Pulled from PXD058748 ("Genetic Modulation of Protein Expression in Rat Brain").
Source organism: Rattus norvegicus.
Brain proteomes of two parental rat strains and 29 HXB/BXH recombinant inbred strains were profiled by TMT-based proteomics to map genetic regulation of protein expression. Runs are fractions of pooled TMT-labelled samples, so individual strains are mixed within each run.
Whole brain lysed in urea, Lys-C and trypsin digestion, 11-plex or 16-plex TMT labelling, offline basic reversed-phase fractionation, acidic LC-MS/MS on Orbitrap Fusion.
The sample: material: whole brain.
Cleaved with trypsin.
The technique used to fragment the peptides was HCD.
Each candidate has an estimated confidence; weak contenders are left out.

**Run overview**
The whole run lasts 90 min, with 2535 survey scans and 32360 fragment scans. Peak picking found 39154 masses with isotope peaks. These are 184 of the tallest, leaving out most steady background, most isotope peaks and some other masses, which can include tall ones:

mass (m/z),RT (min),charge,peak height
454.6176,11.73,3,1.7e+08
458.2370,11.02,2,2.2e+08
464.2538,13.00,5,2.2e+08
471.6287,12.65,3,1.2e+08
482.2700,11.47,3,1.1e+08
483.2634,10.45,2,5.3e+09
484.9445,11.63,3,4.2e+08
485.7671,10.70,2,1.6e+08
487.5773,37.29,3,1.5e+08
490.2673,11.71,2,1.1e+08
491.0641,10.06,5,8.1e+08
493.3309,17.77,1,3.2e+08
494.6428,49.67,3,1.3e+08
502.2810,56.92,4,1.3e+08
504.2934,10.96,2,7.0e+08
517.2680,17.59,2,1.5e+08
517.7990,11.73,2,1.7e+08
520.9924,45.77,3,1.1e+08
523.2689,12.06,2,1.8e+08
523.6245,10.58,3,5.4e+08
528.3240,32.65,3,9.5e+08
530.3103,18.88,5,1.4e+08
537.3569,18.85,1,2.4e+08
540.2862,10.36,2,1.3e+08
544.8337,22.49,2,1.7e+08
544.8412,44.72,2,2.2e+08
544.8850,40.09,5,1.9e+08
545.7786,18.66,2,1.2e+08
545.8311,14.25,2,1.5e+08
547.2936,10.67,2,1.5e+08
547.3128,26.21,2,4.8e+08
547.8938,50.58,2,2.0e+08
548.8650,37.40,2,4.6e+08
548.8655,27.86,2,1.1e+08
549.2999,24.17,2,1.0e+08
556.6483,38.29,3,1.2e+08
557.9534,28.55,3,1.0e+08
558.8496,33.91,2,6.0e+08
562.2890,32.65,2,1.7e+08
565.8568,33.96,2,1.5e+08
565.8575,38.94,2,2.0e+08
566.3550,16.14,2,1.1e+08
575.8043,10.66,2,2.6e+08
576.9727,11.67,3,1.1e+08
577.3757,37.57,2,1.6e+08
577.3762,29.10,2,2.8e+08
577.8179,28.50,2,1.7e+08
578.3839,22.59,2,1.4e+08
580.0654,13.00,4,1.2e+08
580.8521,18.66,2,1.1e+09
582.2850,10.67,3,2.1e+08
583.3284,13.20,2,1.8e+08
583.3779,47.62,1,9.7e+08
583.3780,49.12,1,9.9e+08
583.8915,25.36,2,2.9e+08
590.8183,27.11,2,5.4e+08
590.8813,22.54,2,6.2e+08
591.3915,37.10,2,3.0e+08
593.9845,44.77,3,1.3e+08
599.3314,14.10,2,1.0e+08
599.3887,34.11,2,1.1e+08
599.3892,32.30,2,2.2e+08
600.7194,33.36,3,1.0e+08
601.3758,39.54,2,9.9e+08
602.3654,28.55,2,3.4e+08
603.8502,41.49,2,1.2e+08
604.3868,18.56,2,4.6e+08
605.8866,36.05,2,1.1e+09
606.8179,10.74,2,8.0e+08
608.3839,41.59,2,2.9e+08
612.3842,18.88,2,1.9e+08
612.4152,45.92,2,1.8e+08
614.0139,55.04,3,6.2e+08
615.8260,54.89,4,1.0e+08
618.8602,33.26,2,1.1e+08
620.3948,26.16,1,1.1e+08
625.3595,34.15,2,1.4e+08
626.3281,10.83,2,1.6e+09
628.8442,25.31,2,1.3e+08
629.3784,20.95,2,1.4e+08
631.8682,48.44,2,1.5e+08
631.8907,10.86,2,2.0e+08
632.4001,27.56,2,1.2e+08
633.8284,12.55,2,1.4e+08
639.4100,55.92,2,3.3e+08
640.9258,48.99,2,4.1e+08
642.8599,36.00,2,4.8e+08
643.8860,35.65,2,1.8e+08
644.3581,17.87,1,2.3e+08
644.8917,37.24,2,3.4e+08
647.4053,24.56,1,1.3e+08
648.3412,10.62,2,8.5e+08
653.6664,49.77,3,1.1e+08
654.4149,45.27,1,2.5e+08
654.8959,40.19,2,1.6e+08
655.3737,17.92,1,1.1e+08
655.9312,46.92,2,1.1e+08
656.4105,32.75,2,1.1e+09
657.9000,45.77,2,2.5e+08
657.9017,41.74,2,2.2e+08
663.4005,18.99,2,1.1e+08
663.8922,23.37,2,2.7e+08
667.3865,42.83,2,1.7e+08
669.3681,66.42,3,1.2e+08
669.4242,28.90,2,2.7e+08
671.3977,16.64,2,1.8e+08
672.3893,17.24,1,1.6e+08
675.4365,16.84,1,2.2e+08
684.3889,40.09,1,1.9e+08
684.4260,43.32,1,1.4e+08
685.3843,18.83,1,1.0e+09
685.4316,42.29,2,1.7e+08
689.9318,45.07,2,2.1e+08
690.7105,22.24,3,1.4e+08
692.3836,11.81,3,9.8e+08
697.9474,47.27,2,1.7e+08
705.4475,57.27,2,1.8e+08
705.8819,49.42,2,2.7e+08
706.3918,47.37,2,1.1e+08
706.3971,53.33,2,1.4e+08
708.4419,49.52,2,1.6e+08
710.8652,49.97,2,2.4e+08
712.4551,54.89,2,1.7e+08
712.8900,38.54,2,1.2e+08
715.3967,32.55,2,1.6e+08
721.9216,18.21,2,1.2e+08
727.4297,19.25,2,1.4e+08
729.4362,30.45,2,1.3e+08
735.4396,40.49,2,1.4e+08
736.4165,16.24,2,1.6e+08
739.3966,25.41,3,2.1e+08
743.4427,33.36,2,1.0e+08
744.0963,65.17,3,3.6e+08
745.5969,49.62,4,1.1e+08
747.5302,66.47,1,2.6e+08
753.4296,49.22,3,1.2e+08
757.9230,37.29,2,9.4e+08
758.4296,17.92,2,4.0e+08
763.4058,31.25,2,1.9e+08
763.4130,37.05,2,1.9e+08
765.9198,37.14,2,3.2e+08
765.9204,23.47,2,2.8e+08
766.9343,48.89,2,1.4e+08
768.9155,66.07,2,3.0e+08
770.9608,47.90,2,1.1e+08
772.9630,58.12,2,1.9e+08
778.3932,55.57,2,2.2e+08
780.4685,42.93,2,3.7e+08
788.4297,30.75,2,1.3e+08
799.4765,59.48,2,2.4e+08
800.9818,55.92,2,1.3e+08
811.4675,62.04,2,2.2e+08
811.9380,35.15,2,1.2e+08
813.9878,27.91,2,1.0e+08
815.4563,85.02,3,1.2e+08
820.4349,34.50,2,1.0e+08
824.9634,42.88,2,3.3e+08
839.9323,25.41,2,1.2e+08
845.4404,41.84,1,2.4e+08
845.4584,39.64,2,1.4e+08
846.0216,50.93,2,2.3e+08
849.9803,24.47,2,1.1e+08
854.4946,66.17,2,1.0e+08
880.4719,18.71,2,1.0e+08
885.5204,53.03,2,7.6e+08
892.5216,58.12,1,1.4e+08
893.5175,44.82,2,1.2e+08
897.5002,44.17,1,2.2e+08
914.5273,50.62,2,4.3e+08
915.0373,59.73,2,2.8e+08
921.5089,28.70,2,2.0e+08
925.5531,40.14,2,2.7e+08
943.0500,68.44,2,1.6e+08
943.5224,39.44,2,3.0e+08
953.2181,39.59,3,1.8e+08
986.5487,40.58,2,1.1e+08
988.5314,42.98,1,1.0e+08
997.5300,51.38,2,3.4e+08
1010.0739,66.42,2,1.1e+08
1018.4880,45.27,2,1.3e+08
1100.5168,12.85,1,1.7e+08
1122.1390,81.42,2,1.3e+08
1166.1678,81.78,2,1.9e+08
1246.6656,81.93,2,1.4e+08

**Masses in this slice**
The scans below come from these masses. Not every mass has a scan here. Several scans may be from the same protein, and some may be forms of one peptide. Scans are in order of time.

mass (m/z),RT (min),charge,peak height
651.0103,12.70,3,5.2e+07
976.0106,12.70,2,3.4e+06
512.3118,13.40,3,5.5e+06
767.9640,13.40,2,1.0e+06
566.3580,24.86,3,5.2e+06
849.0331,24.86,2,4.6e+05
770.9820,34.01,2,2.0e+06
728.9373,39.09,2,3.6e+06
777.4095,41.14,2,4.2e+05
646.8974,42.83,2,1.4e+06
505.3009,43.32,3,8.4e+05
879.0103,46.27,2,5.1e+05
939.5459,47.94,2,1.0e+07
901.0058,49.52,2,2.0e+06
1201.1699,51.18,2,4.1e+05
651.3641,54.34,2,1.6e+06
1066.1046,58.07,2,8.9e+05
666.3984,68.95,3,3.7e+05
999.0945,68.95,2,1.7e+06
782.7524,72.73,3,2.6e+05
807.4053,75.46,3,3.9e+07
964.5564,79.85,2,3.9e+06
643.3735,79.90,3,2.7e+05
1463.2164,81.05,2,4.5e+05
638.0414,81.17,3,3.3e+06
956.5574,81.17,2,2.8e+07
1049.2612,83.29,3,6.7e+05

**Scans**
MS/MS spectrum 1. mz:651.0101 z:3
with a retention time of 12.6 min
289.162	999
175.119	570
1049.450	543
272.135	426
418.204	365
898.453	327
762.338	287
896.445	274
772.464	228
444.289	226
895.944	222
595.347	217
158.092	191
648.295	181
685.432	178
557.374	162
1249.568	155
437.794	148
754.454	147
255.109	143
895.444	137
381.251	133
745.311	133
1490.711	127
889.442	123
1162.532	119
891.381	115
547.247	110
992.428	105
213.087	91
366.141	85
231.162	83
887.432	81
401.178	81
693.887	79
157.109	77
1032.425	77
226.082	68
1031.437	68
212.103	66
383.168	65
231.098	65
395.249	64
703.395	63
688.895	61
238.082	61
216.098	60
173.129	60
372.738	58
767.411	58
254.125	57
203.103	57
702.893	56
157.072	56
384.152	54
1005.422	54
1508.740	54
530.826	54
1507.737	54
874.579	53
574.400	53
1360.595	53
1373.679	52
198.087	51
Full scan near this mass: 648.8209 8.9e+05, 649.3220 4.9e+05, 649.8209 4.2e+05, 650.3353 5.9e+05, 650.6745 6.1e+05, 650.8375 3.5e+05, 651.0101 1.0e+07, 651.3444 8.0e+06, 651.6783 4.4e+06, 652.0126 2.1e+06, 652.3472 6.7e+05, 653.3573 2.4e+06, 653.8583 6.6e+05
Best hit: (tmtpro)-RLQSIGTENTEENR (almost certain, 99%)
Peak annotations: y1 = 175.119 | y2 = 289.162 | y3 = 418.204 | y4 = 547.247 | y5 = 648.295 | y6 = 762.338 | y7 = 891.381 | y8 = 992.428 | y9 = 1049.450 | y10 = 1162.532 | y11 = 1249.568 | y13 = 1490.711 | b1++ = 231.162 | b2 = 574.400 | b4++ = 395.249 | b7++ = 530.826 | b8++ = 595.347 | b10++ = 702.893 | b11++ = 767.411 | y1-H2O = 157.109 | y1-NH3 = 158.092 | y2-NH3 = 272.135 | y3-NH3 = 401.178 | y6-NH3 = 745.311 | y9-H2O = 1031.437 | y9-NH3 = 1032.425 | y12-NH3 = 1360.595 | b2-NH3 = 557.374 | b3-NH3 = 685.432 | b4-NH3 = 772.464 | b10-H2O++ = 693.887 | internal QS-H2O = 198.087 | internal TE-CO = 203.103 | internal TE-H2O = 213.087 | internal QS = 216.098 | internal TE = 231.098 | b10++ 13C = 703.395

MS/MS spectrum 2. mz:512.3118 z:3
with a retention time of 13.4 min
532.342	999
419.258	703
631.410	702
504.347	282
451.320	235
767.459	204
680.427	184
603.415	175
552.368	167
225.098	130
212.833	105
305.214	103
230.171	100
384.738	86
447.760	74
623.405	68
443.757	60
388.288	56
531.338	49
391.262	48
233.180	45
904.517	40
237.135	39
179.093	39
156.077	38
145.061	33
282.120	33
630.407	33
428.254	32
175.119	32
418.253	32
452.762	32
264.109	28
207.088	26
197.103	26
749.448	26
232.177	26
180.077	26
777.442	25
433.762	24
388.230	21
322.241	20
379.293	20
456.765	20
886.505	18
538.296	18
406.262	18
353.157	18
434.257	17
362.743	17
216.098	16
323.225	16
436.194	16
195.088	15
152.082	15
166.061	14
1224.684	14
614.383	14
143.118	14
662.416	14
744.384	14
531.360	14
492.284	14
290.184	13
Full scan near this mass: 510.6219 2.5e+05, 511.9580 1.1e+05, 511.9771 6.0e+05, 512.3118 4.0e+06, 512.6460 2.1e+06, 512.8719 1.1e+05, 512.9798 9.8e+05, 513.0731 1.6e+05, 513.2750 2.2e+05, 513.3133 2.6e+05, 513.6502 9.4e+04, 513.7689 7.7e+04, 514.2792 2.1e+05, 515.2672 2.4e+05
Best hit: (tmtpro)-NLVHSGATK(tmtpro) (almost certain, 99%)
Peak annotations: y1 = 451.320 | y2 = 552.368 | y3 = 623.405 | y4 = 680.427 | y5 = 767.459 | y6 = 904.517 | y6++ = 452.762 | b1 = 419.258 | b2 = 532.342 | b3 = 631.410 | b4++ = 384.738 | b5++ = 428.254 | b6++ = 456.765 | b7++ = 492.284 | y4-H2O = 662.416 | y5-H2O = 749.448 | y6-H2O = 886.505 | y6-H2O++ = 443.757 | b3-NH3 = 614.383 | b6-H2O++ = 447.760 | a1 = 391.262 | a2 = 504.347 | a3 = 603.415 | internal SG = 145.061 | internal HS-CO = 197.103 | internal HS-H2O = 207.088 | internal SGA = 216.098 | internal HS = 225.098 | internal VH = 237.135 | internal HSG-H2O = 264.109 | internal HSG = 282.120 | internal HSGA = 353.157 | cleaved tag = 305.214

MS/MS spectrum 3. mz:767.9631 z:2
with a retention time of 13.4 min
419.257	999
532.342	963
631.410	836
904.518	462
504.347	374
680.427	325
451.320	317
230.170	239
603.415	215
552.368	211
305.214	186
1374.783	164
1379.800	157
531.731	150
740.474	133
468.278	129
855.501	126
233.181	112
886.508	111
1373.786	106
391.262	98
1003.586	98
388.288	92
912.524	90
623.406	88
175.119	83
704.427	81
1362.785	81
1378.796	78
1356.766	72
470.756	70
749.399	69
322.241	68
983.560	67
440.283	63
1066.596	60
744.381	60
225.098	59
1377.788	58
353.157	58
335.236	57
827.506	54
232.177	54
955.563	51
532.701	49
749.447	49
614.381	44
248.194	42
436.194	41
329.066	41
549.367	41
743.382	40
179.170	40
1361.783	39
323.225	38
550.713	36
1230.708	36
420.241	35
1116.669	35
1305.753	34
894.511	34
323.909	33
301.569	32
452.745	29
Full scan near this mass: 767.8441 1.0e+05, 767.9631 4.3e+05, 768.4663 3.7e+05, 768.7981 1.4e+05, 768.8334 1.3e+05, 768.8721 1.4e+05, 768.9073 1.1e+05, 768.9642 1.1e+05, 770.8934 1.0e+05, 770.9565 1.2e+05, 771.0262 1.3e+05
Same neutral mass as scan 2, at another charge and at about the same time. The peaks in common include scan 2's b1, b2, b3, y1, y2, y3, y4 and y6.
Best hit: (tmtpro)-NLVHSGATK(tmtpro) (almost certain, 99%)
Peak annotations: y1 = 451.320 | y2 = 552.368 | y3 = 623.406 | y4 = 680.427 | y6 = 904.518 | y7 = 1003.586 | y8 = 1116.669 | b1 = 419.257 | b2 = 532.342 | b3 = 631.410 | b5 = 855.501 | b6 = 912.524 | b7 = 983.560 | y5-H2O = 749.447 | y6-H2O = 886.508 | b3-NH3 = 614.381 | b6-H2O = 894.511 | b8-H2O = 1066.596 | a1 = 391.262 | a2 = 504.347 | a3 = 603.415 | a5 = 827.506 | a7 = 955.563 | internal HS = 225.098 | internal HSGA = 353.157 | cleaved tag = 305.214

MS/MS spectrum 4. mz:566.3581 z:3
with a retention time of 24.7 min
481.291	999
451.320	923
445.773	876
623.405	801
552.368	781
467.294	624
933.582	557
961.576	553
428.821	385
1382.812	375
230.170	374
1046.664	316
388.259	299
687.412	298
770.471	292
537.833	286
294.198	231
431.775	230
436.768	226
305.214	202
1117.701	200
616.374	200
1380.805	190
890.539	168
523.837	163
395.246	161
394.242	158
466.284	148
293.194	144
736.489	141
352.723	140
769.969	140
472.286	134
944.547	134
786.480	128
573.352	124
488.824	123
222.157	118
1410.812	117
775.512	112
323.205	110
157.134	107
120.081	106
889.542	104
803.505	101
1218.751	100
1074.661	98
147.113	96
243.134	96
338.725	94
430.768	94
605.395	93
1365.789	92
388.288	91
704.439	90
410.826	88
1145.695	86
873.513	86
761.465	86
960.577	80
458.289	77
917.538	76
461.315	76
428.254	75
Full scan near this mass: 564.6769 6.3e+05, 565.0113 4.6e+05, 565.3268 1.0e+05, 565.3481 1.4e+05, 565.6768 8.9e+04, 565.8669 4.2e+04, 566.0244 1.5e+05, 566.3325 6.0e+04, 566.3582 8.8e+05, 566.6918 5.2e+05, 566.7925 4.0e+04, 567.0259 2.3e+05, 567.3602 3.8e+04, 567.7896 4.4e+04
Best hit: (tmtpro)-RTAAVSAIATK(tmtpro) (almost certain, 99%)
Peak annotations: y1 = 451.320 | y2 = 552.368 | y3 = 623.405 | y4 = 736.489 | b1 = 461.315 | b4 = 704.439 | b4++ = 352.723 | b5 = 803.505 | b6 = 890.539 | b6++ = 445.773 | b7 = 961.576 | b7++ = 481.291 | b8 = 1074.661 | b8++ = 537.833 | b9 = 1145.695 | b9++ = 573.352 | y3-H2O = 605.395 | y9-H2O = 1117.701 | b3-NH3 = 616.374 | b4-NH3 = 687.412 | b5-NH3 = 786.480 | b6-NH3 = 873.513 | b6-H2O++ = 436.768 | b7-NH3 = 944.547 | b7-H2O++ = 472.286 | a5 = 775.512 | a7 = 933.582 | a8 = 1046.664 | cleaved tag = 305.214

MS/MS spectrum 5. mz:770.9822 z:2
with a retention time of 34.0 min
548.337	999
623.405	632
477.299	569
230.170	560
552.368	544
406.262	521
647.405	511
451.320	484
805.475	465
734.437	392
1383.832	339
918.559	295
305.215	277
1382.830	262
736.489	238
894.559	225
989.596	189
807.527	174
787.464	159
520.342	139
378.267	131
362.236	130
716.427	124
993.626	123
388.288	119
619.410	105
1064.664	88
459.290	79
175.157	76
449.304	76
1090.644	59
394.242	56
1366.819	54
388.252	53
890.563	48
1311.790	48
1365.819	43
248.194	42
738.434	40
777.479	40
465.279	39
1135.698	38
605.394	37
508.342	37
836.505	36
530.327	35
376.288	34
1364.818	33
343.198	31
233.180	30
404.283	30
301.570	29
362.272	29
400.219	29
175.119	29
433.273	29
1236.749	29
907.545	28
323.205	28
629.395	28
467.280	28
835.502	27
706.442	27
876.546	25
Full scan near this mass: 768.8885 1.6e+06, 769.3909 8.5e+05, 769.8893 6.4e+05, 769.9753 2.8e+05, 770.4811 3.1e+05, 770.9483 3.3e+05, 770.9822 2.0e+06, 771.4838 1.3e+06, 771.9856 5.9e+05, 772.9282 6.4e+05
Compared with scan 4, the neutral mass is about 156.10 Da lighter. The peaks in common include scan 4's y1, y2, y3 and y4. Moved by the same mass: that scan's b4 to 548.337 (b3 here), b5 to 647.405 (b4 here), b6 to 734.437 (b5 here), b7 to 805.475 (b6 here), b8 to 918.559 (b7 here).
Best hit: (tmtpro)-TAAVSAIATK(tmtpro) (almost certain, 99%)
Peak annotations: y1 = 451.320 | y2 = 552.368 | y3 = 623.405 | y4 = 736.489 | y5 = 807.527 | y6 = 894.559 | y7 = 993.626 | y8 = 1064.664 | y9 = 1135.698 | b1 = 406.262 | b2 = 477.299 | b3 = 548.337 | b4 = 647.405 | b5 = 734.437 | b6 = 805.475 | b7 = 918.559 | b8 = 989.596 | b9 = 1090.644 | y3-H2O = 605.394 | y6-H2O = 876.546 | b2-H2O = 459.290 | b3-H2O = 530.327 | b4-H2O = 629.395 | b5-H2O = 716.427 | b6-H2O = 787.464 | a1 = 378.267 | a2 = 449.304 | a3 = 520.342 | a4 = 619.410 | a5 = 706.442 | a6 = 777.479 | a7 = 890.563 | internal SAIA = 343.198 | cleaved tag = 305.215

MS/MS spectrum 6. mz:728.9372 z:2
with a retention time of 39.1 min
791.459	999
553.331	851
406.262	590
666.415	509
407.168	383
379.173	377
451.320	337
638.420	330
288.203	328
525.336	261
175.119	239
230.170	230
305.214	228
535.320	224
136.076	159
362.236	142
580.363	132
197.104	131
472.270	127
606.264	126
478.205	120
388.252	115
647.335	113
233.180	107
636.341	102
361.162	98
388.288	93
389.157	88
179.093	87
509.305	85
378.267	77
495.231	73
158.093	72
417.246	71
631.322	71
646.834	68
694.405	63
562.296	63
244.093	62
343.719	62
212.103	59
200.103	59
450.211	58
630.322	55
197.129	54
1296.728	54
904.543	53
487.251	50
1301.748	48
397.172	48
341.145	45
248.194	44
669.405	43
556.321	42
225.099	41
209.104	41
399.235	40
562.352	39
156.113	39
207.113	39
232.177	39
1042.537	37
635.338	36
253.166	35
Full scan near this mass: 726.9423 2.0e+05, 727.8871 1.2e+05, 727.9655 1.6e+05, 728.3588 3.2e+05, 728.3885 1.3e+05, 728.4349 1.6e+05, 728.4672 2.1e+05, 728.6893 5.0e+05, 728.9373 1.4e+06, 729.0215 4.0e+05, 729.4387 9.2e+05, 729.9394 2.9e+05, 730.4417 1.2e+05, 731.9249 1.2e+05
Best hit: (tmtpro)-TFIPNEK(tmtpro) (almost certain, 99%)
Peak annotations: y1 = 451.320 | y2 = 580.363 | y3 = 694.405 | y4 = 791.459 | y5 = 904.543 | b1 = 406.262 | b2 = 553.331 | b3 = 666.415 | y2-H2O = 562.352 | b2-H2O = 535.320 | a1 = 378.267 | a2 = 525.336 | a3 = 638.420 | internal PN = 212.103 | internal NE = 244.093 | internal PNE = 341.145 | cleaved tag = 305.214

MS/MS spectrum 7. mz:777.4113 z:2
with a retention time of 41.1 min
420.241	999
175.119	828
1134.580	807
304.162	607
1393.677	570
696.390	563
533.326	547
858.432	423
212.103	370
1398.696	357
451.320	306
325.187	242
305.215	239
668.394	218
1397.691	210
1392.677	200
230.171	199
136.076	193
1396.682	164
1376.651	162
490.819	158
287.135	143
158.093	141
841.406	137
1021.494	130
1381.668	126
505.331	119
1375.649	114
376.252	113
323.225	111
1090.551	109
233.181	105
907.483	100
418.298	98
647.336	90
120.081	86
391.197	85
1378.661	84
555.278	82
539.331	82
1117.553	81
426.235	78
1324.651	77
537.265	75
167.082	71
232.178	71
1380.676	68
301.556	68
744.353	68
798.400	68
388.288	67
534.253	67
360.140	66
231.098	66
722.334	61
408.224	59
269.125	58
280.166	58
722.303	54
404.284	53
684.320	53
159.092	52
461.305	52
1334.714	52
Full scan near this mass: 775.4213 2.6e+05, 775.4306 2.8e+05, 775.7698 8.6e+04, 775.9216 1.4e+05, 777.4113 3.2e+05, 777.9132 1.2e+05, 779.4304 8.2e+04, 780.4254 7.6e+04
Best hit: (tmtpro)-DLYPNLTEER (almost certain, 99%)
Peak annotations: y1 = 175.119 | y2 = 304.162 | y4 = 534.253 | y5 = 647.336 | y7 = 858.432 | y8 = 1021.494 | y9 = 1134.580 | b1 = 420.241 | b2 = 533.326 | b3 = 696.390 | b5 = 907.483 | y1-NH3 = 158.093 | y2-NH3 = 287.135 | y6-NH3 = 744.353 | y7-NH3 = 841.406 | y9-NH3 = 1117.553 | a2 = 505.331 | a3 = 668.394 | internal PN = 212.103 | internal TE = 231.098 | internal PNL = 325.187 | internal TEE = 360.140 | internal PNLT = 426.235 | internal PNLTE = 555.278 | internal PNLTEE = 684.320 | Imm-Y = 136.076 | cleaved tag = 305.215

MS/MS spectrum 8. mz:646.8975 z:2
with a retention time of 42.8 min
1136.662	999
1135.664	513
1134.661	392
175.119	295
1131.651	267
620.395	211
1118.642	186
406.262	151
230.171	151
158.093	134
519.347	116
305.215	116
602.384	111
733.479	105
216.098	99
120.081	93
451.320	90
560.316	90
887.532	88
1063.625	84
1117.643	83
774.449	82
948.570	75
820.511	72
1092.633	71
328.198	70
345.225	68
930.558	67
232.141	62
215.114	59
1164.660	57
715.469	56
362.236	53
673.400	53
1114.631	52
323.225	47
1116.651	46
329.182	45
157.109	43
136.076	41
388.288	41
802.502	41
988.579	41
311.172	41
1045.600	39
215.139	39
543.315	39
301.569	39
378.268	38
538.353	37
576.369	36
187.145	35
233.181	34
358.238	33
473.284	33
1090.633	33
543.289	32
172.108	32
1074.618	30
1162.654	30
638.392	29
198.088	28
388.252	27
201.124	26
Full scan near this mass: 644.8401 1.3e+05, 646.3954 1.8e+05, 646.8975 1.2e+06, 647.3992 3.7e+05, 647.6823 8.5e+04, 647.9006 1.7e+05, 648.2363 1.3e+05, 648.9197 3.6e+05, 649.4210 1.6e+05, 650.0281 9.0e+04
Best hit: (tmtpro)-TLTLSQIGR (almost certain, 99%)
Peak annotations: y1 = 175.119 | y2 = 232.141 | y3 = 345.225 | y4 = 473.284 | y5 = 560.316 | y6 = 673.400 | y7 = 774.449 | y8 = 887.532 | b1 = 406.262 | b2 = 519.347 | b3 = 620.395 | b4 = 733.479 | b5 = 820.511 | b6 = 948.570 | y1-H2O = 157.109 | y1-NH3 = 158.093 | y2-NH3 = 215.114 | y3-NH3 = 328.198 | y5-NH3 = 543.289 | b3-H2O = 602.384 | b4-H2O = 715.469 | b5-H2O = 802.502 | b6-H2O = 930.558 | a1 = 378.268 | internal LSQ-H2O = 311.172 | internal LSQ = 329.182 | cleaved tag = 305.215

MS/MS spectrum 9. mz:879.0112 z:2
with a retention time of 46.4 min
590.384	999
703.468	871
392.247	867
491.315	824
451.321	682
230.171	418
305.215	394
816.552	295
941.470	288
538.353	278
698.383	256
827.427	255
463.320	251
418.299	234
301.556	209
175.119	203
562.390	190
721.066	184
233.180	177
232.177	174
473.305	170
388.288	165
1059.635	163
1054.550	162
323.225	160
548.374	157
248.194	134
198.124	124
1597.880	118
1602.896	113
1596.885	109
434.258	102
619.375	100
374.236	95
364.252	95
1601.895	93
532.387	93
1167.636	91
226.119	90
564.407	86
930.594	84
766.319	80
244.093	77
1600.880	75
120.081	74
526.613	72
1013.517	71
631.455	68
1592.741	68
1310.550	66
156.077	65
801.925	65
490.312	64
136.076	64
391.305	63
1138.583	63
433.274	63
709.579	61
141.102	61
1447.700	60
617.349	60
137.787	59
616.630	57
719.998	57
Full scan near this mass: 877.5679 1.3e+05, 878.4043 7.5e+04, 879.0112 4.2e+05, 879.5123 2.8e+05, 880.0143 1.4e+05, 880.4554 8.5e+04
Best hit: (tmtpro)-SVVLLNEC(cam)SK(tmtpro) (almost certain, 99%)
Peak annotations: y1 = 451.321 | y2 = 538.353 | y3 = 698.383 | y4 = 827.427 | y5 = 941.470 | y6 = 1054.550 | y7 = 1167.636 | b1 = 392.247 | b2 = 491.315 | b3 = 590.384 | b4 = 703.468 | b5 = 816.552 | b6 = 930.594 | b7 = 1059.635 | b2-H2O = 473.305 | a1 = 364.252 | a2 = 463.320 | a3 = 562.390 | internal NE = 244.093 | cleaved tag = 305.215

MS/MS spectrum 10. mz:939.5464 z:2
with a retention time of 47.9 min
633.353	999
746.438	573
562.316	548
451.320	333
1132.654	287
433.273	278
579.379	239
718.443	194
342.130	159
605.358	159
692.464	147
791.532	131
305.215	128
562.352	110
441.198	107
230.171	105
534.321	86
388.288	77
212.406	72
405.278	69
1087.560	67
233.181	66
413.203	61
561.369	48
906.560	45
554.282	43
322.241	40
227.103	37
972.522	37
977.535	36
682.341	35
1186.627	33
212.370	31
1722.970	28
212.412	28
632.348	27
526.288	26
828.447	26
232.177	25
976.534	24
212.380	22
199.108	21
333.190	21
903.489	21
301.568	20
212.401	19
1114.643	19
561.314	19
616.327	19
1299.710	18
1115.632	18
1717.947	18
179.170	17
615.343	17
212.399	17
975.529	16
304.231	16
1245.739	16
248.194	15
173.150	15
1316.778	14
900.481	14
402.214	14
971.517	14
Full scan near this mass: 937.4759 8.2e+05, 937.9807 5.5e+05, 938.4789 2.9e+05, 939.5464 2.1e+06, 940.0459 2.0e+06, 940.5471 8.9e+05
Best hit: (tmtpro)-QEAIPEDVIQK(tmtpro) (almost certain, 99%)
Peak annotations: y1 = 451.320 | y2 = 579.379 | y3 = 692.464 | y4 = 791.532 | y5 = 906.560 | y7 = 1132.654 | y8 = 1245.739 | y9 = 1316.778 | b1 = 433.273 | b2 = 562.316 | b3 = 633.353 | b4 = 746.438 | b7 = 1087.560 | b8 = 1186.627 | b9 = 1299.710 | y2-H2O = 561.369 | y2-NH3 = 562.352 | y7-H2O = 1114.643 | y7-NH3 = 1115.632 | b3-H2O = 615.343 | b3-NH3 = 616.327 | a1 = 405.278 | a2 = 534.321 | a3 = 605.358 | a4 = 718.443 | internal PE-CO = 199.108 | internal PE = 227.103 | internal PED = 342.130 | internal PEDV = 441.198 | internal PEDVI = 554.282 | internal PEDVIQ = 682.341 | cleaved tag = 305.215

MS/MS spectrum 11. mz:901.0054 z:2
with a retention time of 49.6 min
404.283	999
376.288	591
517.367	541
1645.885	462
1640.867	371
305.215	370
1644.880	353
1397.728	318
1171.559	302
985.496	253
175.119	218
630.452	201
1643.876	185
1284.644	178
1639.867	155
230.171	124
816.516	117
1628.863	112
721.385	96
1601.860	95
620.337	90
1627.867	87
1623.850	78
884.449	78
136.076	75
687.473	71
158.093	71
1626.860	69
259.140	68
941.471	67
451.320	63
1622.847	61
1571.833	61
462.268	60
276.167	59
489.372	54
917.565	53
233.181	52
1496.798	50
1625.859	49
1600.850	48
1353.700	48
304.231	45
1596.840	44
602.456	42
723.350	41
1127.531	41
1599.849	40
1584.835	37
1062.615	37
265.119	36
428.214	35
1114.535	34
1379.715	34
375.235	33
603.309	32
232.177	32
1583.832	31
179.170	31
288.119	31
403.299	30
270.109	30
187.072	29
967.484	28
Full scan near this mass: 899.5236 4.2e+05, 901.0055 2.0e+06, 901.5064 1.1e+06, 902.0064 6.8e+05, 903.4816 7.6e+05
Best hit: (tmtpro)-VLLGETYTGTSVTR (almost certain, 99%)
Peak annotations: y1 = 175.119 | y2 = 276.167 | y3 = 375.235 | y4 = 462.268 | y6 = 620.337 | y7 = 721.385 | y8 = 884.449 | y9 = 985.496 | y10 = 1114.535 | y11 = 1171.559 | y12 = 1284.644 | y13 = 1397.728 | b1 = 404.283 | b2 = 517.367 | b3 = 630.452 | b4 = 687.473 | b5 = 816.516 | b6 = 917.565 | y1-NH3 = 158.093 | y2-NH3 = 259.140 | y6-NH3 = 603.309 | y9-H2O = 967.484 | y13-H2O = 1379.715 | b7-H2O = 1062.615 | a1 = 376.288 | a2 = 489.372 | a3 = 602.456 | internal GE = 187.072 | internal TY = 265.119 | internal GET-H2O = 270.109 | internal GET = 288.119 | Imm-Y = 136.076 | cleaved tag = 305.215

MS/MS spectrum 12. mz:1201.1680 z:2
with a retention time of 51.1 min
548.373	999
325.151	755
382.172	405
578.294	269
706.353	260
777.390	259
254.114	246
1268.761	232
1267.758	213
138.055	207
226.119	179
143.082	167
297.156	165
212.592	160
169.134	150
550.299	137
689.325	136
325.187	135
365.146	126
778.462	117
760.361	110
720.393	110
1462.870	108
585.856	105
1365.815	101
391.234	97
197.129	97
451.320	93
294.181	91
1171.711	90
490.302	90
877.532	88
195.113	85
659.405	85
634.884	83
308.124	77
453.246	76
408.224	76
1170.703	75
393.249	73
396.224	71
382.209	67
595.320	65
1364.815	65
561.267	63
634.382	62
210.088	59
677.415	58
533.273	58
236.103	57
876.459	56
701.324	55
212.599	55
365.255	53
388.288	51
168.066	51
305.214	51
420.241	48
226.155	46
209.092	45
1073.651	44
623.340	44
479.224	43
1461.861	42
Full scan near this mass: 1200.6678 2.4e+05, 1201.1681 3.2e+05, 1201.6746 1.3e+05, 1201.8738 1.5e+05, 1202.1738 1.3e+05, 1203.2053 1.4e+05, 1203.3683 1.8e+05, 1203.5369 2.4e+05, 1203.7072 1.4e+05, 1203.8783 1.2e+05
Best hit: (ac)-M(ox)QAGPVQAVPPPPPVVTEPK(tmtpro) (highly likely, 90%)
Peak annotations: y1 = 451.320 | y2 = 548.373 | y3 = 677.415 | y4 = 778.462 | y5 = 877.532 | y7 = 1073.651 | y8 = 1170.703 | y9 = 1267.758 | y10 = 1364.815 | y11 = 1461.861 | y3-H2O = 659.405 | b2-CH4SO = 254.114 | b3-CH4SO = 325.151 | b4-CH4SO = 382.172 | b5-CH4SO = 479.224 | b6-CH4SO = 578.294 | b7-CH4SO = 706.353 | b8-CH4SO = 777.390 | b9-CH4SO = 876.459 | internal AGP = 226.119 | internal VPP = 294.181 | internal PVQ = 325.187 | internal GPVQ = 382.209 | internal VPPP = 391.234 | internal PPVV = 393.249 | internal PVQA = 396.224 | internal PPPVV = 490.302 | internal PPVVTE = 623.340 | cleaved tag = 305.214 | y8 13C = 1171.711 | y9 13C = 1268.761 | y10 13C = 1365.815

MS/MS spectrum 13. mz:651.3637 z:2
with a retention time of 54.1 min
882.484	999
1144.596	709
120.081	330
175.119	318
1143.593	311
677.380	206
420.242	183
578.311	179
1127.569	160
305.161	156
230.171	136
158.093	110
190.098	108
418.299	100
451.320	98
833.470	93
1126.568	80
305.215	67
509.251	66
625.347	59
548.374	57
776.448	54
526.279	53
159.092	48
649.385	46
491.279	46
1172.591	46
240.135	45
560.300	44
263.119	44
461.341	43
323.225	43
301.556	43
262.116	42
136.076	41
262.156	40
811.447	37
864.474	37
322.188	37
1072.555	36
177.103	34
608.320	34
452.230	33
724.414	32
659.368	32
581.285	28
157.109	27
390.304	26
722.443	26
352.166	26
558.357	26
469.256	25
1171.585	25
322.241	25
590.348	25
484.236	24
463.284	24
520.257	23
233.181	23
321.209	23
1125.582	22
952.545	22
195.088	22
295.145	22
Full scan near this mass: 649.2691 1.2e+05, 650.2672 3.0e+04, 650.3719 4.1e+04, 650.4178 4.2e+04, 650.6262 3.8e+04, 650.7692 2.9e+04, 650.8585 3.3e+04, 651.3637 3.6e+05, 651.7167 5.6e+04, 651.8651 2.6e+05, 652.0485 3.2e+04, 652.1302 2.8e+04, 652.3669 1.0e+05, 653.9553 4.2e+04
Best hit: (tmtpro)-DASVVGFFR (almost certain, 99%)
Peak annotations: y1 = 175.119 | y2 = 322.188 | y3 = 469.256 | y4 = 526.279 | y5 = 625.347 | y6 = 724.414 | y7 = 811.447 | y8 = 882.484 | b1 = 420.242 | b2 = 491.279 | b3 = 578.311 | b4 = 677.380 | b5 = 776.448 | b6 = 833.470 | y1-H2O = 157.109 | y1-NH3 = 158.093 | y2-NH3 = 305.161 | y3-NH3 = 452.230 | y4-NH3 = 509.251 | y5-NH3 = 608.320 | y8-H2O = 864.474 | b3-H2O = 560.300 | b4-H2O = 659.368 | a2 = 463.284 | a4 = 649.385 | internal FF = 295.145 | internal GFF = 352.166 | Imm-F = 120.081 | cleaved tag = 305.215

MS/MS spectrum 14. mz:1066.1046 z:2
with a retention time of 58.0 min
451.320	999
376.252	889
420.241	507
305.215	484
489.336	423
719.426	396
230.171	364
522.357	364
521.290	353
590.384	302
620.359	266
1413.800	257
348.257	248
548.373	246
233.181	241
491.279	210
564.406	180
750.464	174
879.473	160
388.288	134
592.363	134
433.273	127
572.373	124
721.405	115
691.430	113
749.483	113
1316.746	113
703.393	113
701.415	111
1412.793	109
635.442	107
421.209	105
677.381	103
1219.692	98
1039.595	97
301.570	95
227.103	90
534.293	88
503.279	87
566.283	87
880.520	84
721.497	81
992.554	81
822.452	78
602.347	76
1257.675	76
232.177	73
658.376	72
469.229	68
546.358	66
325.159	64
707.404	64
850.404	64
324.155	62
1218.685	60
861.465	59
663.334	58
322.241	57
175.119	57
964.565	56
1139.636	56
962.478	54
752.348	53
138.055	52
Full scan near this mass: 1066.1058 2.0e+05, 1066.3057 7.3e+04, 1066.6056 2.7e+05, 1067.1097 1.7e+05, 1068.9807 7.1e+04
Best hit: (tmtpro)-DTVTTGLTGTMNLAK(tmtpro) (almost certain, 99%)
Peak annotations: y1 = 451.320 | y2 = 522.357 | y3 = 635.442 | y4 = 749.483 | y5 = 880.520 | y8 = 1139.636 | b1 = 420.241 | b2 = 521.290 | b3 = 620.359 | b4 = 721.405 | b5 = 822.452 | b6 = 879.473 | b7 = 992.554 | b2-H2O = 503.279 | b3-H2O = 602.347 | b4-H2O = 703.393 | b6-H2O = 861.465 | a3 = 592.363 | a7 = 964.565 | cleaved tag = 305.215

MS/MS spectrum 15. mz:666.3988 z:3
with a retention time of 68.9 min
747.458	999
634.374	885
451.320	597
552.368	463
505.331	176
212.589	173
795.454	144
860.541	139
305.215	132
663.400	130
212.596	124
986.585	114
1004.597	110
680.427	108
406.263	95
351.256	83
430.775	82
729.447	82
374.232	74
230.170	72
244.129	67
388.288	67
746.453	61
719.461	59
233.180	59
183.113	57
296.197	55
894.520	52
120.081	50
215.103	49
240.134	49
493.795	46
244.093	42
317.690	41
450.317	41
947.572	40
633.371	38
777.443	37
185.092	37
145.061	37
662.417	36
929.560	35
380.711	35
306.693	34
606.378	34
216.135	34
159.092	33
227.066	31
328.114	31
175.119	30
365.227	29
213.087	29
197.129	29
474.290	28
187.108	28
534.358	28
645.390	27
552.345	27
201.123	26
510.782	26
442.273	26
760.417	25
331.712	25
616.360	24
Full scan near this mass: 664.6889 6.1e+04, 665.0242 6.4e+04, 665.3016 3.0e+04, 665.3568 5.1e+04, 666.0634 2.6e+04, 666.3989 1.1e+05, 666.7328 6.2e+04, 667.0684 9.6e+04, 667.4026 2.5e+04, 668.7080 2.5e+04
Best hit: (tmtpro)-TVELLSGVVDQTK(tmtpro) (almost certain, 99%)
Peak annotations: y1 = 451.320 | y2 = 552.368 | y3 = 680.427 | y4 = 795.454 | y5 = 894.520 | b1 = 406.263 | b2 = 505.331 | b3 = 634.374 | b4 = 747.458 | b5 = 860.541 | b6 = 947.572 | b7 = 1004.597 | y2-H2O = 534.358 | y3-H2O = 662.417 | y3-NH3 = 663.400 | y3-H2O++ = 331.712 | y4-H2O = 777.443 | b3-H2O = 616.360 | b4-H2O = 729.447 | b6-H2O = 929.560 | b7-H2O = 986.585 | a3 = 606.378 | a4 = 719.461 | internal SG = 145.061 | internal LS-H2O = 183.113 | internal VD-CO = 187.108 | internal LS = 201.123 | internal VD = 215.103 | internal DQ = 244.093 | internal SGV = 244.129 | cleaved tag = 305.215

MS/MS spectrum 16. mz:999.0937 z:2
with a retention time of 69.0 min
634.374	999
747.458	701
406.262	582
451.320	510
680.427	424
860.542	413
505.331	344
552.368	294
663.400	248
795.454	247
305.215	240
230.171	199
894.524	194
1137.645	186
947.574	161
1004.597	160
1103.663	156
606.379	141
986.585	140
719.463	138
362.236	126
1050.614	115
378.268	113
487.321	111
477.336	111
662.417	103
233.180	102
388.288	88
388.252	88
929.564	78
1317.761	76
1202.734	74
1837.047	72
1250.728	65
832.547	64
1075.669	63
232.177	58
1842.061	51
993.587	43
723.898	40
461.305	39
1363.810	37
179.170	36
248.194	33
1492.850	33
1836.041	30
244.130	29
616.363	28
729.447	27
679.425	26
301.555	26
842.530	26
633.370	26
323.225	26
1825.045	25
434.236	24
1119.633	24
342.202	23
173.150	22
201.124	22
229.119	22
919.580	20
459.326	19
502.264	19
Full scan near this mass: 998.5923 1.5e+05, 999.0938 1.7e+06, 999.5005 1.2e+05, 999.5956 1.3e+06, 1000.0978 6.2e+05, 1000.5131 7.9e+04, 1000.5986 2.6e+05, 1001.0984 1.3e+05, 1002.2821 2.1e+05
Same neutral mass as scan 15, in a different charge state and at about the same time. The peaks in common include that scan's b5, b6, b7, y1, y2, y3, y4 and y5.
Best hit: (tmtpro)-TVELLSGVVDQTK(tmtpro) (almost certain, 99%)
Peak annotations: y1 = 451.320 | y2 = 552.368 | y3 = 680.427 | y4 = 795.454 | y5 = 894.524 | y6 = 993.587 | y7 = 1050.614 | y8 = 1137.645 | y9 = 1250.728 | y10 = 1363.810 | y11 = 1492.850 | b1 = 406.262 | b2 = 505.331 | b3 = 634.374 | b4 = 747.458 | b5 = 860.542 | b6 = 947.574 | b7 = 1004.597 | b8 = 1103.663 | b9 = 1202.734 | b10 = 1317.761 | y3-H2O = 662.417 | y3-NH3 = 663.400 | y8-H2O = 1119.633 | b2-H2O = 487.321 | b3-H2O = 616.363 | b4-H2O = 729.447 | b5-H2O = 842.530 | b6-H2O = 929.564 | b7-H2O = 986.585 | a1 = 378.268 | a2 = 477.336 | a3 = 606.379 | a4 = 719.463 | a5 = 832.547 | a6 = 919.580 | a8 = 1075.669 | internal LS = 201.124 | internal VE = 229.119 | internal SGV = 244.130 | internal VEL = 342.202 | cleaved tag = 305.215

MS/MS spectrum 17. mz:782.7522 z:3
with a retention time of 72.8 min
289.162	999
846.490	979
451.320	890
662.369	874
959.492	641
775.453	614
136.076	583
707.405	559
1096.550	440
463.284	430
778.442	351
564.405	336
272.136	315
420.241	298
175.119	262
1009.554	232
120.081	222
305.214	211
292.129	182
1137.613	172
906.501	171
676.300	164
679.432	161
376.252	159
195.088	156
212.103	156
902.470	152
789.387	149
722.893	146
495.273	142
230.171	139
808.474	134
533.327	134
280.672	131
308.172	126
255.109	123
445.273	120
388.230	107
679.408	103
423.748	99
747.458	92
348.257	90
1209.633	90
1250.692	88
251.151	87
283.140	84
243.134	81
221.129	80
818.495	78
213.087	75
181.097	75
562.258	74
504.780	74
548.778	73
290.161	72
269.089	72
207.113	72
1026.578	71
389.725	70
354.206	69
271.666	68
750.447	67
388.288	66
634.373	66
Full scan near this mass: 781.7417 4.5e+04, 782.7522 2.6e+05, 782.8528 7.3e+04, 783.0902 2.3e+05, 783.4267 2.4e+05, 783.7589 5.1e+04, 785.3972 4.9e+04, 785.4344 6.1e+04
Best hit: (tmtpro)-DLELAYQLHGLLNTGDNR (almost certain, 99%)
Peak annotations: y1 = 175.119 | y2 = 289.162 | y5 = 562.258 | y6 = 676.300 | y7 = 789.387 | y8 = 902.470 | y9 = 959.492 | y10 = 1096.550 | y10++ = 548.778 | y11 = 1209.633 | b1 = 420.241 | b2 = 533.327 | b3 = 662.369 | b4 = 775.453 | b5 = 846.490 | b6 = 1009.554 | b7 = 1137.613 | b8 = 1250.692 | b10++ = 722.893 | y2-NH3 = 272.136 | a3 = 634.373 | a4 = 747.458 | a5 = 818.495 | internal HG = 195.088 | internal LE = 243.134 | internal LH = 251.151 | internal YQ = 292.129 | internal LHG = 308.172 | Imm-Y = 136.076 | cleaved tag = 305.214

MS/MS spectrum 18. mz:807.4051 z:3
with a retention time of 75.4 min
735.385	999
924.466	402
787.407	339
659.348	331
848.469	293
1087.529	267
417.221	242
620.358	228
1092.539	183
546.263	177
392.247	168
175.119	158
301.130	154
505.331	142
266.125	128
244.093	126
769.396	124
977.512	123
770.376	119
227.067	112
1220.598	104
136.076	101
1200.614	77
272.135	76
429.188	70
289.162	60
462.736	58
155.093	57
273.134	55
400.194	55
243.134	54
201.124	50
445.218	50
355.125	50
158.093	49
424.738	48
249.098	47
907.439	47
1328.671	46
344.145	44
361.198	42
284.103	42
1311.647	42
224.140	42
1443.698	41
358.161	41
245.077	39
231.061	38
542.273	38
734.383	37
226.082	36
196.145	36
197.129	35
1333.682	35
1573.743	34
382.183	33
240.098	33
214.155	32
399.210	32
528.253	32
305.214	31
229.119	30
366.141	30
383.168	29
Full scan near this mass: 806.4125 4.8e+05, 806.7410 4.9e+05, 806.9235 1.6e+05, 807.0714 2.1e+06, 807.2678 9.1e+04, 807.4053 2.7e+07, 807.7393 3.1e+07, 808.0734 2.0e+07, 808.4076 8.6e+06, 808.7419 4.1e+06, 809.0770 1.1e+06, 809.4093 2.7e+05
Best hit: (tmtpro)-SIDDLEDQLYHQLEQNR (almost certain, 99%)
Peak annotations: y1 = 175.119 | y2 = 289.162 | y3 = 417.221 | y4 = 546.263 | y5 = 659.348 | y6 = 787.407 | y7 = 924.466 | y7++ = 462.736 | y8 = 1087.529 | y9 = 1200.614 | y10 = 1328.671 | y11 = 1443.698 | b1 = 392.247 | b2 = 505.331 | b3 = 620.358 | b4 = 735.385 | b5 = 848.469 | b6 = 977.512 | b7 = 1092.539 | b8 = 1220.598 | b9 = 1333.682 | y1-NH3 = 158.093 | y2-NH3 = 272.135 | y3-H2O = 399.210 | y3-NH3 = 400.194 | y4-H2O = 528.253 | y6-H2O = 769.396 | y6-NH3 = 770.376 | y7-NH3 = 907.439 | y10-NH3 = 1311.647 | internal ID-CO = 201.124 | internal ED-H2O = 227.067 | internal ID = 229.119 | internal DD = 231.061 | internal LE = 243.134 | internal DQ = 244.093 | internal ED = 245.077 | internal HQ = 266.125 | internal YH-CO = 273.134 | internal YH = 301.130 | internal IDD = 344.145 | internal DLE = 358.161 | internal YHQ = 429.188 | internal QLYH = 542.273 | Imm-Y = 136.076 | cleaved tag = 305.214

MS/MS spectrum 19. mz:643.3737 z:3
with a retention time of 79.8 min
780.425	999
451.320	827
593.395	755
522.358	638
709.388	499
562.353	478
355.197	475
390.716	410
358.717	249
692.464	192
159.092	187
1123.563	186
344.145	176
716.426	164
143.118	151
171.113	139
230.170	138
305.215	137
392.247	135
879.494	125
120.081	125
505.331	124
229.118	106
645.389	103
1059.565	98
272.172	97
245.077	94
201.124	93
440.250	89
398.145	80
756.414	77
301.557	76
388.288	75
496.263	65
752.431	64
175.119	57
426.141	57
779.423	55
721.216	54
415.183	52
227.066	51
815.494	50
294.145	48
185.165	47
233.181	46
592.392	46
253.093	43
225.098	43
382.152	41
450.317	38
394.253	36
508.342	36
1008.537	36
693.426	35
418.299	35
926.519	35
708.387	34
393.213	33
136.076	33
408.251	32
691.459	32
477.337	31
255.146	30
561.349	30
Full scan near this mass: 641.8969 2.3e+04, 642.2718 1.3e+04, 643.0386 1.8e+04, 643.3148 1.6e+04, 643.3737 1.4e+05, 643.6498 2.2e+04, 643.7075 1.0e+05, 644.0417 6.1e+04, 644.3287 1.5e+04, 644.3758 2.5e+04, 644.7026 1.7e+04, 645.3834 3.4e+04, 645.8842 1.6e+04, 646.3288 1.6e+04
Best hit: (tmtpro)-SLGM(ox)AVEDLVAAK(tmtpro) (almost certain, 99%)
Peak annotations: y1 = 451.320 | y2 = 522.358 | y3 = 593.395 | y4 = 692.464 | b1 = 392.247 | b2 = 505.331 | b3 = 562.353 | b4 = 709.388 | b5 = 780.425 | b6 = 879.494 | b7 = 1008.537 | b8 = 1123.563 | b4-CH4SO = 645.389 | b5-CH4SO = 716.426 | b6-CH4SO = 815.494 | b8-CH4SO = 1059.565 | a2 = 477.337 | a5 = 752.431 | internal LG-CO = 143.118 | internal LG = 171.113 | internal VE-CO = 201.124 | internal ED-H2O = 227.066 | internal VE = 229.118 | internal ED = 245.077 | internal VED = 344.145 | internal AVED = 415.183 | cleaved tag = 305.215

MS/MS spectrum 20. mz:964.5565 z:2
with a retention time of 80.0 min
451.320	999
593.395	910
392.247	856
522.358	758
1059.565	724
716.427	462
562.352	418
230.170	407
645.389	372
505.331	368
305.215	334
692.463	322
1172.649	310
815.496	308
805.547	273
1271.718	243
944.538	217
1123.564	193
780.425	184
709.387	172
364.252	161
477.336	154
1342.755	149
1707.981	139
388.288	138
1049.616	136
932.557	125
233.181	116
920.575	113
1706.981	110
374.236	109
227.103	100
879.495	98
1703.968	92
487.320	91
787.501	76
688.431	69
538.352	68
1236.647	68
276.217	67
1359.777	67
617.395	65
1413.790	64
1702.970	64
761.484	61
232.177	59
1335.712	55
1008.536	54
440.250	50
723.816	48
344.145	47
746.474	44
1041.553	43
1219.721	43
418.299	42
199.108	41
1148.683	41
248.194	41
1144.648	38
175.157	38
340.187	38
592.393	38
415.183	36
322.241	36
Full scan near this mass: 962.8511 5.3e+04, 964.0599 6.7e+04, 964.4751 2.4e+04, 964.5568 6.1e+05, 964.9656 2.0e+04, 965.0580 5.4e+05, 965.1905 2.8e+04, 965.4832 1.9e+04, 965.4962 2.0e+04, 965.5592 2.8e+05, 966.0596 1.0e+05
The same neutral mass as scan 19, at another charge and at about the same time. Recurring here: scan 19's b5, b6, b7, b8, y1, y2, y3 and y4.
Best hit: (tmtpro)-SLGM(ox)AVEDLVAAK(tmtpro) (almost certain, 99%)
Peak annotations: y1 = 451.320 | y2 = 522.358 | y3 = 593.395 | y4 = 692.463 | y5 = 805.547 | y6 = 920.575 | y7 = 1049.616 | y8 = 1148.683 | y9 = 1219.721 | b1 = 392.247 | b2 = 505.331 | b3 = 562.352 | b4 = 709.387 | b5 = 780.425 | b6 = 879.495 | b7 = 1008.536 | b8 = 1123.564 | b9 = 1236.647 | b10 = 1335.712 | y11-CH4SO = 1359.777 | b2-H2O = 487.320 | b4-CH4SO = 645.389 | b5-CH4SO = 716.427 | b6-CH4SO = 815.496 | b7-CH4SO = 944.538 | b8-CH4SO = 1059.565 | b9-CH4SO = 1172.649 | b10-CH4SO = 1271.718 | b11-CH4SO = 1342.755 | b12-CH4SO = 1413.790 | a1 = 364.252 | a2 = 477.336 | precursor-CH4SO++ = 932.557 | internal VED = 344.145 | internal AVED = 415.183 | cleaved tag = 305.215

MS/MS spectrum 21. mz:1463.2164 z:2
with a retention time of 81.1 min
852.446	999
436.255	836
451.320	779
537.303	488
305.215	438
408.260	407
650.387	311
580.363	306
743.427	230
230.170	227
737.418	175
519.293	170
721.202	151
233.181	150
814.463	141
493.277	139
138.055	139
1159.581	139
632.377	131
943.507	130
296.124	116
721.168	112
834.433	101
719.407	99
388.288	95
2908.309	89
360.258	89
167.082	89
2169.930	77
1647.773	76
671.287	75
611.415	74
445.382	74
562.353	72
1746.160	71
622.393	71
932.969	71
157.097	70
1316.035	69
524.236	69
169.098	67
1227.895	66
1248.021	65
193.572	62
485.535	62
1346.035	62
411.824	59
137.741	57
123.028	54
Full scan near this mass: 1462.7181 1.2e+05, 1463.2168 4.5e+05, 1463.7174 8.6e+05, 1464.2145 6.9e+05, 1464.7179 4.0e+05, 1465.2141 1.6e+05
Best hit: (tmtpro)-MTLSDPSELDELMSEEAYEK(tmtpro) (almost certain, 99%)
Peak annotations: y1 = 451.320 | y2 = 580.363 | y3 = 743.427 | y4 = 814.463 | y5 = 943.507 | y7 = 1159.581 | y11 = 1647.773 | b1 = 436.255 | b2 = 537.303 | b3 = 650.387 | b4 = 737.418 | b5 = 852.446 | y2-H2O = 562.353 | b2-H2O = 519.293 | b3-H2O = 632.377 | b4-H2O = 719.407 | b5-H2O = 834.433 | a1 = 408.260 | a3 = 622.393 | internal PSELDE = 671.287 | cleaved tag = 305.215

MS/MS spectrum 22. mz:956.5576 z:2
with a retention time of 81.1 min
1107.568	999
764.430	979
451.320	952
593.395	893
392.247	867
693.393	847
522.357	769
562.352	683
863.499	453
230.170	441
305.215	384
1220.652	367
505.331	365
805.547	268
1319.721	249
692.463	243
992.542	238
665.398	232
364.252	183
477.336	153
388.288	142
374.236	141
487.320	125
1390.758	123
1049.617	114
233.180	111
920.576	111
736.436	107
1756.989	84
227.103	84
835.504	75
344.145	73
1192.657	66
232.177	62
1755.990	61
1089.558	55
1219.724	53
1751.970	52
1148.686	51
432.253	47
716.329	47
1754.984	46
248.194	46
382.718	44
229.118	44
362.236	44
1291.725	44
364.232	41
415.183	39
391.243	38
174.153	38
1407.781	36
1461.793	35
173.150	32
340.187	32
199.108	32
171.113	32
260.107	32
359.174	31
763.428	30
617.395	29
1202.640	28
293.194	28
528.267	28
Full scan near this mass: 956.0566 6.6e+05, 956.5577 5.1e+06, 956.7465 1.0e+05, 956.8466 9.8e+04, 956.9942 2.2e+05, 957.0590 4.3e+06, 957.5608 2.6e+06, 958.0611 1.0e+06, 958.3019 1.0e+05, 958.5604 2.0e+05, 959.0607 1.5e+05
Compared with scan 20, the neutral mass is about 16.00 Da lighter. The peaks in common include scan 20's y2, y3, y4, y5, y6, y7, y8 and y9. Moved by the same mass: that scan's b4 to 693.393, b5 to 764.430, b6 to 863.499, b7 to 992.542, b8 to 1107.568.
Best hit: (tmtpro)-SLGMAVEDLVAAK(tmtpro) (almost certain, 99%)
Peak annotations: y1 = 451.320 | y2 = 522.357 | y3 = 593.395 | y4 = 692.463 | y5 = 805.547 | y6 = 920.576 | y7 = 1049.617 | y8 = 1148.686 | y9 = 1219.724 | y11 = 1407.781 | b1 = 392.247 | b2 = 505.331 | b3 = 562.352 | b4 = 693.393 | b5 = 764.430 | b6 = 863.499 | b7 = 992.542 | b8 = 1107.568 | b9 = 1220.652 | b10 = 1319.721 | b11 = 1390.758 | b12 = 1461.793 | b2-H2O = 487.320 | b8-H2O = 1089.558 | b9-H2O = 1202.640 | a1 = 364.252 | a2 = 477.336 | a4 = 665.398 | a5 = 736.436 | a6 = 835.504 | a9 = 1192.657 | a10 = 1291.725 | internal LG = 171.113 | internal VE = 229.118 | internal GMA = 260.107 | internal VED = 344.145 | internal GMAV = 359.174 | internal AVED = 415.183 | cleaved tag = 305.215

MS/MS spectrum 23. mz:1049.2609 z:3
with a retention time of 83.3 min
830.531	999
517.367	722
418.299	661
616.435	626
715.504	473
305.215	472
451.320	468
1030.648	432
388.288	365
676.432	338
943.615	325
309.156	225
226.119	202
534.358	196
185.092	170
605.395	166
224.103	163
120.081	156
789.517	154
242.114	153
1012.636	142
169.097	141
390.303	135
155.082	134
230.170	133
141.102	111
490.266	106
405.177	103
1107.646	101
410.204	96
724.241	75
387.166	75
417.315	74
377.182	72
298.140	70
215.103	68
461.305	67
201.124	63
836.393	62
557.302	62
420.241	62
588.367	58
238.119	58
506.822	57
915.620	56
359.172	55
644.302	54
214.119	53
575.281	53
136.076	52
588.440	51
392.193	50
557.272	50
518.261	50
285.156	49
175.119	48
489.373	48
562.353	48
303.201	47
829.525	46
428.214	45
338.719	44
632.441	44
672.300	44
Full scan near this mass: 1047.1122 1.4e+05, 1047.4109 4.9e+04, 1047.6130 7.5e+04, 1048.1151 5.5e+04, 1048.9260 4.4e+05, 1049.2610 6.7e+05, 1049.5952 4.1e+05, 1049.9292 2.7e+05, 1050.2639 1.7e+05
Best hit: (tmtpro)-LVVVDISPAGTTPGSYLGNFIAAM(ox)K(tmtpro) (highly likely, 90%)
Peak annotations: y1 = 451.320 | b1 = 418.299 | b2 = 517.367 | b3 = 616.435 | b4 = 715.504 | b5 = 830.531 | b6 = 943.615 | b7 = 1030.648 | y2-CH4SO = 534.358 | y3-CH4SO = 605.395 | y4-CH4SO = 676.432 | y5-CH4SO = 789.517 | y8-CH4SO = 1107.646 | b7-H2O = 1012.636 | a1 = 390.303 | a2 = 489.373 | a3 = 588.440 | a6 = 915.620 | internal PA-CO = 141.102 | internal PG = 155.082 | internal PA = 169.097 | internal SP = 185.092 | internal IS = 201.124 | internal VD = 215.103 | internal PGS-H2O = 224.103 | internal PAG = 226.119 | internal PGS = 242.114 | internal LGN = 285.156 | internal PGSY = 405.177 | internal PAGTT = 428.214 | internal PGSYL = 518.261 | internal PGSYLG = 575.281 | Imm-F = 120.081 | Imm-Y = 136.076 | cleaved tag = 305.215

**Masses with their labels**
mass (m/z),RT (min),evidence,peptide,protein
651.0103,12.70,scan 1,(tmtpro)-RLQSIGTENTEENR,Aldoa
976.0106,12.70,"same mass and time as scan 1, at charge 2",(tmtpro)-RLQSIGTENTEENR,Aldoa
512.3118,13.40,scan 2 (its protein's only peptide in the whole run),(tmtpro)-NLVHSGATK(tmtpro),Blmh (rests on one peptide)
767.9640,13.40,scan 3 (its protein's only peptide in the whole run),(tmtpro)-NLVHSGATK(tmtpro),Blmh (rests on one peptide)
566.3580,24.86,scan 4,(tmtpro)-RTAAVSAIATK(tmtpro),Crym
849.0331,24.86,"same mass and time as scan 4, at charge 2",(tmtpro)-RTAAVSAIATK(tmtpro),Crym
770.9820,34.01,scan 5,(tmtpro)-TAAVSAIATK(tmtpro),Crym
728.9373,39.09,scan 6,(tmtpro)-TFIPNEK(tmtpro),Ptcd3
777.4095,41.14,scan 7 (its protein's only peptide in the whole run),(tmtpro)-DLYPNLTEER,Mcc (rests on one peptide)
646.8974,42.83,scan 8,(tmtpro)-TLTLSQIGR,Psmd5
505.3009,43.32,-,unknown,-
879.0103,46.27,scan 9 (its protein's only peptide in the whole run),(tmtpro)-SVVLLNEC(cam)SK(tmtpro),Fastkd2 (rests on one peptide)
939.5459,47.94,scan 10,(tmtpro)-QEAIPEDVIQK(tmtpro),Ide
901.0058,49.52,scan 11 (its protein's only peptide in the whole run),(tmtpro)-VLLGETYTGTSVTR,Lmtk2 (rests on one peptide)
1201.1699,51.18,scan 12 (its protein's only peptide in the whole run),(ac)-M(ox)QAGPVQAVPPPPPVVTEPK(tmtpro),Sf3a1 (rests on one peptide)
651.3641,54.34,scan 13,(tmtpro)-DASVVGFFR,Pdia3
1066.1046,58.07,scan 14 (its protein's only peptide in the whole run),(tmtpro)-DTVTTGLTGTMNLAK(tmtpro),Plin4 (rests on one peptide)
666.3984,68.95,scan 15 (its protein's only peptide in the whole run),(tmtpro)-TVELLSGVVDQTK(tmtpro),Slc25a13 (rests on one peptide)
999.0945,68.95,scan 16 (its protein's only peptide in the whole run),(tmtpro)-TVELLSGVVDQTK(tmtpro),Slc25a13 (rests on one peptide)
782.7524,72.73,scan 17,(tmtpro)-DLELAYQLHGLLNTGDNR,Ptcd3
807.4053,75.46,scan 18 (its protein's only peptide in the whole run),(tmtpro)-SIDDLEDQLYHQLEQNR,Tpm1 (rests on one peptide)
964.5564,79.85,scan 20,(tmtpro)-SLGM(ox)AVEDLVAAK(tmtpro),Crym
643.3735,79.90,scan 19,(tmtpro)-SLGM(ox)AVEDLVAAK(tmtpro),Crym
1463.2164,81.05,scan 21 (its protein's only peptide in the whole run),(tmtpro)-MTLSDPSELDELMSEEAYEK(tmtpro),Gcsh (rests on one peptide)
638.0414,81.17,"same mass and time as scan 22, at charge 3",(tmtpro)-SLGMAVEDLVAAK(tmtpro),Crym
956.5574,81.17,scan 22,(tmtpro)-SLGMAVEDLVAAK(tmtpro),Crym
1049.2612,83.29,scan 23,(tmtpro)-LVVVDISPAGTTPGSYLGNFIAAM(ox)K(tmtpro),Abhd11

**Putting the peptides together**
- Scans 4, 5, 19, 20 and 22: 3 peptides of Ketimine reductase mu-crystallin (Crym, Q9QYU4). These scans cover residues 118-128 and 291-303 of its 313 residues.
- Scans 6 and 17: 2 peptides of Small ribosomal subunit protein mS39 (Ptcd3, A0A8I6ANU2). These scans cover residues 325-331 and 451-468 of its 747 residues.